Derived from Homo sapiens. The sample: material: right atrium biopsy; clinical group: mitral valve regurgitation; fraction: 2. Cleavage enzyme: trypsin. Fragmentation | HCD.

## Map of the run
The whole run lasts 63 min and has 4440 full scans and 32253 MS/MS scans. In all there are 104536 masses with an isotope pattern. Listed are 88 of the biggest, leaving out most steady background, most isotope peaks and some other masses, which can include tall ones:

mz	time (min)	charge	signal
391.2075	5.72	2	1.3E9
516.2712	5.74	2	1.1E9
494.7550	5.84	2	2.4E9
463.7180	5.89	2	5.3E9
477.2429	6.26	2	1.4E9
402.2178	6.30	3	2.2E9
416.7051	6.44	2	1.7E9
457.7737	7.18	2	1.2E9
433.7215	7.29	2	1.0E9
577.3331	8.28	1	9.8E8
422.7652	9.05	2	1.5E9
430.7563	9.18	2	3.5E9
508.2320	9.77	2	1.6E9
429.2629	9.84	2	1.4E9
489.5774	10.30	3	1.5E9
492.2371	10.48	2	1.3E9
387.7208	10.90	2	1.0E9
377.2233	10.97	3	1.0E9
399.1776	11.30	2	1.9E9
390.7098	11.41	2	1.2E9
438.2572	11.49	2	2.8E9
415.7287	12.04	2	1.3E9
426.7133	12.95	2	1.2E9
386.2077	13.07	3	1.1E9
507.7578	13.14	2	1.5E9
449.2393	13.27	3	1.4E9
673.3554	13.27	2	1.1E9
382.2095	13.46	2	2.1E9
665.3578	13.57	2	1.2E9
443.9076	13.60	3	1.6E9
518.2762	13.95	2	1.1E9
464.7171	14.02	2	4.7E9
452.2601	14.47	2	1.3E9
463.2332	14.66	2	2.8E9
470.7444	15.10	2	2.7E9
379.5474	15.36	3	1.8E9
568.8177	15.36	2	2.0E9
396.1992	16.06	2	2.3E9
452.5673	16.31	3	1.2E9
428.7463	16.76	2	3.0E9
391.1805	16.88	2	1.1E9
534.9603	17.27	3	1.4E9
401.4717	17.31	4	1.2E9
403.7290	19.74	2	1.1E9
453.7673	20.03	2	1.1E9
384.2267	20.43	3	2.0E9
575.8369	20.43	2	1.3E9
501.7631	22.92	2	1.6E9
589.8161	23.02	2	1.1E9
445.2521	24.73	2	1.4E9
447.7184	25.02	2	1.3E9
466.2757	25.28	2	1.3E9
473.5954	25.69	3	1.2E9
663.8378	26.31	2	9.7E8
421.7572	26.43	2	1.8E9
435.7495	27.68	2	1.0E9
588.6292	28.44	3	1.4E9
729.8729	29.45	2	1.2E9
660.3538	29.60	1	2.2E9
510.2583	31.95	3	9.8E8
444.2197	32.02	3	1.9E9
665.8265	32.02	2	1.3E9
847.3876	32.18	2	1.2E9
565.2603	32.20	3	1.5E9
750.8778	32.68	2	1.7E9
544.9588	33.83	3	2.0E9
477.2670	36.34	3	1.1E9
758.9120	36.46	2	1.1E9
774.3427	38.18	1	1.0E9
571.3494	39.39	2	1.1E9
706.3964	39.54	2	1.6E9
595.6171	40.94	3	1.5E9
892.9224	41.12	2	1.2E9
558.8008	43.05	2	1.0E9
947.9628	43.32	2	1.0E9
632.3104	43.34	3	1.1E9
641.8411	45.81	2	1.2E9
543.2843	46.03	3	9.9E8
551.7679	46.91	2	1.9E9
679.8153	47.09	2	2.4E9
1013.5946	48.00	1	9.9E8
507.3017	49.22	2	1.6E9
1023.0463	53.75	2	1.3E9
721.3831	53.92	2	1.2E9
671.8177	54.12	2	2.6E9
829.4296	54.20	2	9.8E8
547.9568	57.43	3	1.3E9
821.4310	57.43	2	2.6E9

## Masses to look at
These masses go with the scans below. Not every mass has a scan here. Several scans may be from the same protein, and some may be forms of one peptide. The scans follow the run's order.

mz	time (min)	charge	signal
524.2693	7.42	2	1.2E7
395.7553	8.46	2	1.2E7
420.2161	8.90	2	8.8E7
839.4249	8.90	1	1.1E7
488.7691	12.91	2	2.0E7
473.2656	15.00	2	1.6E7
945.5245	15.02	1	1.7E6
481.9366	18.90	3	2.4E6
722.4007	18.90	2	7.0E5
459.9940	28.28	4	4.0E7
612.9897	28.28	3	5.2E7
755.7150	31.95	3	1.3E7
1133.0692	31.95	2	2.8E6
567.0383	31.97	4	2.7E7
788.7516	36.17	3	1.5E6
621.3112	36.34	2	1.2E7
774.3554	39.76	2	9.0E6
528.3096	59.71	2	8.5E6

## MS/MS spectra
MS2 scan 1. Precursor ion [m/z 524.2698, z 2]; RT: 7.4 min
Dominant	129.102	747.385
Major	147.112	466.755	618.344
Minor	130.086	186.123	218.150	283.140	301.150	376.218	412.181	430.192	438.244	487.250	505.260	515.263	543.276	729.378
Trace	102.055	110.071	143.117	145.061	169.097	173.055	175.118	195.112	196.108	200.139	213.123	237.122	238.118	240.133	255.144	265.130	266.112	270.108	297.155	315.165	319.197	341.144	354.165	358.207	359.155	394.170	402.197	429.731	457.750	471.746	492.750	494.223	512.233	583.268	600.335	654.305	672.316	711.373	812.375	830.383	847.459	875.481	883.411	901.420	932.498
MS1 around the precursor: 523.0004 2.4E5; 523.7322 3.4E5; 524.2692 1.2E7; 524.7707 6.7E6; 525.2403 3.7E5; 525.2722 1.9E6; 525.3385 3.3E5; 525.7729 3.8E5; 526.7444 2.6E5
Annotation: 147.112: y1 | 218.150: y2 | 319.197: y3 | 376.218: y4 | 505.260: y5 | 618.344: y6 | 747.385: y7 | 875.481: y8 | 438.244: y8^2 | 932.498: y9 | 466.755: y9^2 | 173.055: b2 | 301.150: b3 | 430.192: b4 | 543.276: b5 | 672.316: b6 | 830.383: b8 | 901.420: b9 | 129.102: y1-H2O | 130.086: y1-NH3 | 200.139: y2-H2O | 358.207: y4-H2O | 487.250: y5-H2O | 600.335: y6-H2O | 729.378: y7-H2O | 429.731: y8-NH3^2 | 457.750: y9-H2O^2 | 283.140: b3-H2O | 412.181: b4-H2O | 654.305: b6-H2O | 812.375: b8-H2O | 883.411: b9-H2O | 145.061: a2 | 402.197: a4 | 515.263: precursor-H2O^2 | 186.123: internal-GK | 297.155: internal-GKE-H2O | 315.165: internal-GKE | 359.155: internal-EGTA | 102.055: imm E
Suggested sequence: DGKELEGTAK
Estimated confidence: high, 99%
Alternative assignments: none

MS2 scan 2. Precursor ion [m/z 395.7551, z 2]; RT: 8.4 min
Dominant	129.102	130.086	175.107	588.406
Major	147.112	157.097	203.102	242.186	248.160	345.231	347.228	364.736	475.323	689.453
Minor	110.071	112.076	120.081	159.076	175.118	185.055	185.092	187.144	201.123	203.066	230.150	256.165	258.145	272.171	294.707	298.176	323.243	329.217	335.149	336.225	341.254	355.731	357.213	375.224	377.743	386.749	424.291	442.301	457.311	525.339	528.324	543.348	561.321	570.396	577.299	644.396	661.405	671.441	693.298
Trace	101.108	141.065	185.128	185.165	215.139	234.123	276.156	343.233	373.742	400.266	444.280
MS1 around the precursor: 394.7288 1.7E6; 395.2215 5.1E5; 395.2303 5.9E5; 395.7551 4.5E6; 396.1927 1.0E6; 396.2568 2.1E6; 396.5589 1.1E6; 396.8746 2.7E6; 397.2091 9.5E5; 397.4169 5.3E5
Annotation: 147.112: y1 | 248.160: y2 | 347.228: y3 | 475.323: y4 | 588.406: y5 | 294.707: y5^2 | 689.453: y6 | 345.231: y6^2 | 203.102: b2 | 444.280: b4 | 543.348: b5 | 644.396: b6 | 129.102: y1-H2O | 130.086: y1-NH3 | 230.150: y2-H2O | 329.217: y3-H2O | 457.311: y4-H2O | 570.396: y5-H2O | 671.441: y6-H2O | 336.225: y6-H2O^2 | 185.092: b2-H2O | 298.176: b3-H2O | 525.339: b5-H2O | 175.107: a2 | 386.749: precursor-H2O^2 | 187.144: internal-TL-CO | 201.123: internal-VT | 215.139: internal-TL | 242.186: internal-LK | 341.254: internal-LKV | 343.233: internal-TLK | 442.301: internal-TLKV | 101.108: imm K
Suggested sequence: TTLKVTK
Estimated confidence: high, 99%
Alternative assignments: none

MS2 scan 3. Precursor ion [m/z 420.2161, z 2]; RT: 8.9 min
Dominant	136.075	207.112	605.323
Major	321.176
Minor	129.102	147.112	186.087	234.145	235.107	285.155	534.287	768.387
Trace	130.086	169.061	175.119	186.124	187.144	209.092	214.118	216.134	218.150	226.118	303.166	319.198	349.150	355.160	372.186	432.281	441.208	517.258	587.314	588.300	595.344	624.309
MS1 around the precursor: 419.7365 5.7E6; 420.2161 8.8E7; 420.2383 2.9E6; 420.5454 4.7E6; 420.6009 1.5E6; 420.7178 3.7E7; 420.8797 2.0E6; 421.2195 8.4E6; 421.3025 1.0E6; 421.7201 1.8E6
Annotation: 147.112: y1 | 234.145: y2 | 321.176: y3 | 534.287: y5 | 605.323: y6 | 303.166: y6^2 | 768.387: y7 | 235.107: b2 | 129.102: y1-H2O | 130.086: y1-NH3 | 216.134: y2-H2O | 517.258: y5-NH3 | 587.314: y6-H2O | 588.300: y6-NH3 | 207.112: a2 | 186.087: internal-AN | 186.124: internal-NV-CO | 214.118: internal-NV | 285.155: internal-ANV | 349.150: internal-YAN | 372.186: internal-ANVS | 136.075: imm Y
Suggested sequence: AYANVSSK
Estimated confidence: high, 99%
Alternative assignments: none

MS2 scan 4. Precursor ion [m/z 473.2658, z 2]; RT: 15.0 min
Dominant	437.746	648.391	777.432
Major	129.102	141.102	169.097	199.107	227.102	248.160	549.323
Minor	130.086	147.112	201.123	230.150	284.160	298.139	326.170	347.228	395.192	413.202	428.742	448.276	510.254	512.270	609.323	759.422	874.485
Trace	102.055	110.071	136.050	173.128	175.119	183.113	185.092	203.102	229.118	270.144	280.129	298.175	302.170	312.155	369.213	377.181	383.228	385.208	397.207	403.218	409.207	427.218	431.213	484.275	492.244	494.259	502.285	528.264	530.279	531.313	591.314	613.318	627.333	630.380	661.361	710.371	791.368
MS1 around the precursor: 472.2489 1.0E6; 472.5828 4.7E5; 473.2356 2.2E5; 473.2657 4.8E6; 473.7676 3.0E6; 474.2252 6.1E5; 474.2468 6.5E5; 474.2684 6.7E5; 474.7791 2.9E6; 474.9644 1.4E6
Annotation: 147.112: y1 | 248.160: y2 | 347.228: y3 | 448.276: y4 | 549.323: y5 | 648.391: y6 | 777.432: y7 | 874.485: y8 | 437.746: y8^2 | 169.097: b2 | 298.139: b3 | 397.207: b4 | 129.102: y1-H2O | 130.086: y1-NH3 | 230.150: y2-H2O | 531.313: y5-H2O | 630.380: y6-H2O | 759.422: y7-H2O | 428.742: y8-H2O^2 | 280.129: b3-H2O | 141.102: a2 | 270.144: a3 | 369.213: a4 | 173.128: internal-VT-CO | 183.113: internal-VT-H2O | 185.092: internal-TT-H2O | 199.107: internal-PE-CO | 201.123: internal-VT | 203.102: internal-TT | 227.102: internal-PE | 229.118: internal-EV | 284.160: internal-VTT-H2O | 302.170: internal-VTT | 326.170: internal-PEV | 403.218: internal-TTVT | 427.218: internal-PEVT | 431.213: internal-EVTT | 528.264: internal-PEVTT | 627.333: internal-PEVTTV | 102.055: imm E
Suggested sequence: APEVTTVTK
Estimated confidence: high, 99%
Alternative assignments: none

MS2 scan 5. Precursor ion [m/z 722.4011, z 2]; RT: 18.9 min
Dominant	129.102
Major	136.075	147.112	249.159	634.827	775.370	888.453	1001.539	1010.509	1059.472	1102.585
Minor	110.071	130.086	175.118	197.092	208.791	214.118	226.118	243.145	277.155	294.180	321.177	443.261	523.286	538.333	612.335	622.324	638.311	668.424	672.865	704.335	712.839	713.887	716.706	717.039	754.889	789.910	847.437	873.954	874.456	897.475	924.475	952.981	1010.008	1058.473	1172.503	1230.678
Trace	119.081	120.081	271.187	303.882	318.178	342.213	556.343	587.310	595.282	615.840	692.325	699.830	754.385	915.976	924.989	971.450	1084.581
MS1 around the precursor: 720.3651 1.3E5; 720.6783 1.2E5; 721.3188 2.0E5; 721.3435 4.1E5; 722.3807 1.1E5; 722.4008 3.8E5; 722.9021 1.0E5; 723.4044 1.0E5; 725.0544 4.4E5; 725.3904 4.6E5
Annotation: 147.112: y1 | 294.180: y2 | 523.286: y4 | 638.311: y5 | 775.370: y6 | 888.453: y7 | 1001.539: y8 | 1102.585: y9 | 1230.678: y10 | 615.840: y10^2 | 672.865: y11^2 | 214.118: b2 | 342.213: b3 | 443.261: b4 | 556.343: b5 | 129.102: y1-H2O | 130.086: y1-NH3 | 277.155: y2-NH3 | 1084.581: y9-H2O | 197.092: b2-NH3 | 538.333: b5-H2O | 713.887: precursor-NH3^2 | 243.145: internal-NK | 110.071: imm H | 120.081: imm F
Suggested sequence: VNKTIIHDTQFK
Estimated confidence: high, 99%
Alternative assignments: none

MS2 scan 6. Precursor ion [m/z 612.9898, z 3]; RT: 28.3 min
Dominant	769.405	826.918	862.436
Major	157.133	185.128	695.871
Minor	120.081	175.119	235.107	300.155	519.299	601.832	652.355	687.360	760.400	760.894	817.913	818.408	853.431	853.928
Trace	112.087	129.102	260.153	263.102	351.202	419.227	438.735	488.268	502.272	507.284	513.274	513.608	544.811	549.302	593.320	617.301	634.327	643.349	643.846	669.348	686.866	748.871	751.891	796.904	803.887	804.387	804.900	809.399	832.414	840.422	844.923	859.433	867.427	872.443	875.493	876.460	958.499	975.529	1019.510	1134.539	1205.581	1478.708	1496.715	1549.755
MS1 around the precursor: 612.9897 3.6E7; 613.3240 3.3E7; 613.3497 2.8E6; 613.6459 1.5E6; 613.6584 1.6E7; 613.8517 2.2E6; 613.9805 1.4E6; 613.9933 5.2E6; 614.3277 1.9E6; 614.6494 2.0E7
Annotation: 175.119: y1 | 519.299: y4 | 260.153: y4^2 | 634.327: y5 | 876.460: y7 | 438.735: y7^2 | 975.529: y8 | 488.268: y8^2 | 544.811: y9^2 | 601.832: y10^2 | 652.355: y11^2 | 695.871: y12^2 | 769.405: y13^2 | 513.274: y13^3 | 826.918: y14^2 | 185.128: b2 | 300.155: b3 | 862.436: b8 | 502.272: y4-NH3 | 859.433: y7-NH3 | 958.499: y8-NH3 | 643.349: y11-H2O^2 | 643.846: y11-NH3^2 | 686.866: y12-H2O^2 | 687.360: y12-NH3^2 | 760.400: y13-H2O^2 | 760.894: y13-NH3^2 | 817.913: y14-H2O^2 | 818.408: y14-NH3^2 | 853.431: y15-H2O^2 | 853.928: y15-NH3^2 | 593.320: b11-H2O^2 | 157.133: a2 | 235.107: internal-FS | 263.102: internal-DF | 112.087: imm R-NH3 | 120.081: imm F | 513.608: y13^3 M+1
Suggested sequence: IADFSTNLVNKDSTRR
Estimated confidence: high, 99%
Alternative assignments: none

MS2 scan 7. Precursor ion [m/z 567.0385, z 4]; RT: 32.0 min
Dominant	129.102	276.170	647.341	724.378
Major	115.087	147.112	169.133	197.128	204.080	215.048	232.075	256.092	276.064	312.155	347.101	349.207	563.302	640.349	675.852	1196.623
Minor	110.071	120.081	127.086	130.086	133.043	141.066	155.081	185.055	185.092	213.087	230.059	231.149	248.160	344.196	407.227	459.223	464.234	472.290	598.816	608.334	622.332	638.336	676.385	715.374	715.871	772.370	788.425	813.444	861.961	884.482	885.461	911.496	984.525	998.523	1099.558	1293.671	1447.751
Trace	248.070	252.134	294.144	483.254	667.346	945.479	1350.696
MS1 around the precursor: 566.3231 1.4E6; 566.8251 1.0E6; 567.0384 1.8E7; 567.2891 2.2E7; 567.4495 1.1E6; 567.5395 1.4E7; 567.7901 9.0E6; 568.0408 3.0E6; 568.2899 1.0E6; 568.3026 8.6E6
Annotation: 147.112: y1 | 248.160: y2 | 349.207: y3 | 464.234: y4 | 563.302: y5 | 676.385: y6 | 813.444: y7 | 407.227: y7^2 | 884.482: y8 | 998.523: y9 | 1196.623: y11 | 598.816: y11^2 | 1293.671: y12 | 647.341: y12^2 | 1350.696: y13 | 675.852: y13^2 | 1447.751: y14 | 724.378: y14^2 | 483.254: y14^3 | 788.425: y15^2 | 861.961: y16^2 | 911.496: y17^2 | 640.349: y18^3 | 232.075: b2 | 347.101: b3 | 129.102: y1-H2O | 130.086: y1-NH3 | 638.336: y12-H2O^2 | 667.346: y13-NH3^2 | 715.374: y14-H2O^2 | 715.871: y14-NH3^2 | 204.080: a2 | 127.086: internal-PG-CO | 155.081: internal-PG | 169.133: internal-PV-CO | 185.092: internal-DP-CO | 197.128: internal-PV | 213.087: internal-DP | 248.070: internal-C[Carbamidomethyl]D-CO | 252.134: internal-PGP | 276.064: internal-C[Carbamidomethyl]D | 276.170: internal-FK | 312.155: internal-DPV | 344.196: internal-PVF | 459.223: internal-DPVF | 472.290: internal-PVFK | 110.071: imm H | 120.081: imm F | 133.043: imm C(cam)
Suggested sequence: AC[Carbamidomethyl]DPVFKPGPPTNAHIVDTTK
Estimated confidence: high, 99%
Alternative assignments: none

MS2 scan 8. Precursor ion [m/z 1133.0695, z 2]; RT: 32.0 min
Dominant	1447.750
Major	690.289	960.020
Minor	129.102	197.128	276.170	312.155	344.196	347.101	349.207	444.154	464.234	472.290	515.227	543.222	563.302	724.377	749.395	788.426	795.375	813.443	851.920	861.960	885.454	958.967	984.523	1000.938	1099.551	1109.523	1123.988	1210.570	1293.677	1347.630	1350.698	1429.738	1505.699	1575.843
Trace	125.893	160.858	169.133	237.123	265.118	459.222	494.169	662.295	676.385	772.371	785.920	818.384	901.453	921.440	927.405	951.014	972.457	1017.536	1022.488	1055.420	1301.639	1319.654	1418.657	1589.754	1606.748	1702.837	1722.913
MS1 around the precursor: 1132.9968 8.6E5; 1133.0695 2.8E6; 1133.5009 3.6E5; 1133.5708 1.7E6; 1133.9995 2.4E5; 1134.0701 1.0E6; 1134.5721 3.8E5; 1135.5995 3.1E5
Same neutral mass as scan 7, at another charge and at about the same time. The peaks in common include scan 7's y6, y7, y12, y13, y14, y14^2, y15^2 and y16^2.
Annotation: 349.207: y3 | 464.234: y4 | 563.302: y5 | 676.385: y6 | 813.443: y7 | 1293.677: y12 | 1350.698: y13 | 1447.750: y14 | 724.377: y14^2 | 1575.843: y15 | 788.426: y15^2 | 1722.913: y16 | 861.960: y16^2 | 960.020: y18^2 | 1017.536: y19^2 | 347.101: b3 | 444.154: b4 | 543.222: b5 | 690.289: b6 | 818.384: b7 | 972.457: b9 | 1589.754: b15 | 795.375: b15^2 | 1702.837: b16 | 851.920: b16^2 | 901.453: b17^2 | 958.967: b18^2 | 129.102: y1-H2O | 1429.738: y14-H2O | 951.014: y18-H2O^2 | 515.227: a5 | 662.295: a6 | 169.133: internal-PV-CO | 197.128: internal-PV | 276.170: internal-FK | 312.155: internal-DPV | 344.196: internal-PVF | 459.222: internal-DPVF | 472.290: internal-PVFK
Suggested sequence: AC[Carbamidomethyl]DPVFKPGPPTNAHIVDTTK
Estimated confidence: high, 99%
Alternative assignments: none

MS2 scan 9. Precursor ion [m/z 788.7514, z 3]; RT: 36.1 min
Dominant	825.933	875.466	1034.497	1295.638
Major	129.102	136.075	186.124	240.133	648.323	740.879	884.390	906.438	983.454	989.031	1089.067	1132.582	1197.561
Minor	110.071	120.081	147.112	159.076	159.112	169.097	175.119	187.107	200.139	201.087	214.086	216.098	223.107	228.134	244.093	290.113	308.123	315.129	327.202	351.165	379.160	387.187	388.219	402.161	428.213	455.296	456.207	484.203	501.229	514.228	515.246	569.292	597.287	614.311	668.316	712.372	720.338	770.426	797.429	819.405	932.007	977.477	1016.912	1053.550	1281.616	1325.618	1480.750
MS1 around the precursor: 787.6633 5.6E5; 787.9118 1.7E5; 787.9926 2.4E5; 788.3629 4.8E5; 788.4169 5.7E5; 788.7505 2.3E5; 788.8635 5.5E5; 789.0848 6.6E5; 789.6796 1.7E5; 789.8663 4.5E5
Annotation: 175.119: y1 | 668.316: y5 | 884.390: y7 | 983.454: y8 | 1295.638: y11 | 648.323: y11^2 | 712.372: y12^2 | 1480.750: y13 | 740.879: y13^2 | 797.429: y14^2 | 825.933: y15^2 | 875.466: y16^2 | 932.007: y17^2 | 989.031: y18^2 | 1053.550: y19^2 | 1089.067: y20^2 | 1132.582: y21^2 | 187.107: b2 | 387.187: b4 | 501.229: b5 | 614.311: b6 | 169.097: b2-H2O | 240.133: b3-H2O | 484.203: b5-NH3 | 597.287: b6-NH3 | 159.112: a2 | 159.076: internal-SA | 186.124: internal-GK | 200.139: internal-NI-CO | 201.087: internal-AE | 216.098: internal-EN-CO | 228.134: internal-NI | 244.093: internal-EN | 315.129: internal-AEN | 327.202: internal-NIV | 402.161: internal-SAEN | 428.213: internal-AENI | 136.075: imm Y
Suggested sequence: VSAENIVGIGKPSKVSEC[Carbamidomethyl]YVAR as its M+1 isotope
Estimated confidence: high, 99%
Alternative assignments: none

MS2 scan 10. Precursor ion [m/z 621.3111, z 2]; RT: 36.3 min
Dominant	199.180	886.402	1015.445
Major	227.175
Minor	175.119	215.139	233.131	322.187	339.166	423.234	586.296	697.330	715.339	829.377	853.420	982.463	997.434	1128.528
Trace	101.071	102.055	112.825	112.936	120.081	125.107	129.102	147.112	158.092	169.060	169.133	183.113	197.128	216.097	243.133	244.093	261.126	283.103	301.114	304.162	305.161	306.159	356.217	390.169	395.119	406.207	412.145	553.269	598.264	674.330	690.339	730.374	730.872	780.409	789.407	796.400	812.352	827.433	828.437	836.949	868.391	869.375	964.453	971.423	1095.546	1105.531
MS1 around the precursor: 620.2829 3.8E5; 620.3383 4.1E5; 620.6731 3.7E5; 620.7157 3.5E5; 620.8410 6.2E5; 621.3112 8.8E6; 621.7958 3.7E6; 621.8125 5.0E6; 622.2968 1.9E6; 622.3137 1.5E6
Annotation: 175.119: y1 | 322.187: y2 | 423.234: y3 | 586.296: y4 | 715.339: y5 | 829.377: y6 | 886.402: y7 | 1015.445: y8 | 1128.528: y9 | 227.175: b2 | 356.217: b3 | 158.092: y1-NH3 | 305.161: y2-NH3 | 406.207: y3-NH3 | 697.330: y5-H2O | 812.352: y6-NH3 | 868.391: y7-H2O | 869.375: y7-NH3 | 997.434: y8-H2O | 199.180: a2 | 215.139: internal-LE-CO | 216.097: internal-NE-CO | 243.133: internal-LE | 244.093: internal-NE | 283.103: internal-EGN-H2O | 301.114: internal-EGN | 102.055: imm E | 120.081: imm F
Suggested sequence: LLEGNEYTFR
Estimated confidence: high, 99%
Alternative assignments: none
Likely co-fragmented peptide: M[Oxidation]IEGVVYEMR/2 at m/z 621.80, with 261.126: b2 | 306.159: y2 | 390.169: b3 | 598.264: y4 | 796.400: y6 | 853.420: y7 | 982.463: y8 | 1095.546: y9

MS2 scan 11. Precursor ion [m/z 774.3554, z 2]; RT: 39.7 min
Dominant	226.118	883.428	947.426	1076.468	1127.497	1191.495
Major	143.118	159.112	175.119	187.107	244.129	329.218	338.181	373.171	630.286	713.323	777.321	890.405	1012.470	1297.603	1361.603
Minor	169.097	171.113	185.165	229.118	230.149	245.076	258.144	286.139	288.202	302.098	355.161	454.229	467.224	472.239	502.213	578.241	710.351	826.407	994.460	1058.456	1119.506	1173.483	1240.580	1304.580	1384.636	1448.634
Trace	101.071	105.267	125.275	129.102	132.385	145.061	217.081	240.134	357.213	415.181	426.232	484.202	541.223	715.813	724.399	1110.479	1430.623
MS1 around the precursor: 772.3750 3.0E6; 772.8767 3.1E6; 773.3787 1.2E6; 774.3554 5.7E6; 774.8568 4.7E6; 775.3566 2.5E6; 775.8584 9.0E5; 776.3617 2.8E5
Annotation: 175.119: y1 | 338.181: y2 | 467.224: y3 | 630.286: y4 | 777.321: y5 | 890.405: y6 | 947.426: y7 | 1076.468: y8 | 1191.495: y9 | 1304.580: y10 | 1361.603: y11 | 1448.634: y12 | 187.107: b2 | 244.129: b3 | 357.213: b4 | 472.239: b5 | 713.323: y5-CH4SO | 826.407: y6-CH4SO | 883.428: y7-CH4SO | 1012.470: y8-CH4SO | 1058.456: y8-H2O | 1127.497: y9-CH4SO | 1173.483: y9-H2O | 1240.580: y10-CH4SO | 1297.603: y11-CH4SO | 1384.636: y12-CH4SO | 1430.623: y12-H2O | 715.813: y12-H2O^2 | 169.097: b2-H2O | 226.118: b3-H2O | 454.229: b5-H2O | 159.112: a2 | 329.218: a4 | 143.118: internal-GL-CO | 145.061: internal-SG | 171.113: internal-GL | 217.081: internal-DE-CO | 229.118: internal-LD | 240.134: internal-SGL-H2O | 245.076: internal-DE | 258.144: internal-SGL | 286.139: internal-GLD | 302.098: internal-DEG | 373.171: internal-SGLD | 415.181: internal-GLDE
Suggested sequence: VSGLDEGLM[Oxidation]YEYR
Estimated confidence: high, 99%
Alternative assignments: none

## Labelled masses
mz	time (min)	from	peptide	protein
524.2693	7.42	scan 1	DGKELEGTAK	TTN
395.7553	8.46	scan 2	TTLKVTK	TTN
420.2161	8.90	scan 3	AYANVSSK	TTN
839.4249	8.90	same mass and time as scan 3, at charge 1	AYANVSSK	TTN
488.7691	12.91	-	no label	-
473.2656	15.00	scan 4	APEVTTVTK	TTN
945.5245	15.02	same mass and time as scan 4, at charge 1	APEVTTVTK	TTN
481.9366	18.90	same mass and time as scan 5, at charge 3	VNKTIIHDTQFK	TTN
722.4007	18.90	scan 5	VNKTIIHDTQFK	TTN
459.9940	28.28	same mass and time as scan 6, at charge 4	IADFSTNLVNKDSTRR	TTN
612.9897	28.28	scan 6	IADFSTNLVNKDSTRR	TTN
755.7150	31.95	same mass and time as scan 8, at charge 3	AC[Carbamidomethyl]DPVFKPGPPTNAHIVDTTK	TTN
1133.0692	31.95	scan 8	AC[Carbamidomethyl]DPVFKPGPPTNAHIVDTTK	TTN
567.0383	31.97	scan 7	AC[Carbamidomethyl]DPVFKPGPPTNAHIVDTTK	TTN
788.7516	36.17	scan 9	VSAENIVGIGKPSKVSEC[Carbamidomethyl]YVAR as its M+1 isotope	TTN
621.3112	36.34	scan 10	LLEGNEYTFR	TTN
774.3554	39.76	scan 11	VSGLDEGLM[Oxidation]YEYR	TTN
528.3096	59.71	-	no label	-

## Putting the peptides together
- Scans 1, 2, 3, 4, 5, 6, 7, 8, 9, 10 and 11: 10 peptides of Titin (TTN, Q8WZ42). These scans cover residues 22425-22434, 22439-22454, 23342-23363, 23628-23637, 23669-23677, 24307-24313, 24399-24410, 24840-24860, 25088-25095 and 26575-26587 of its 34350 residues.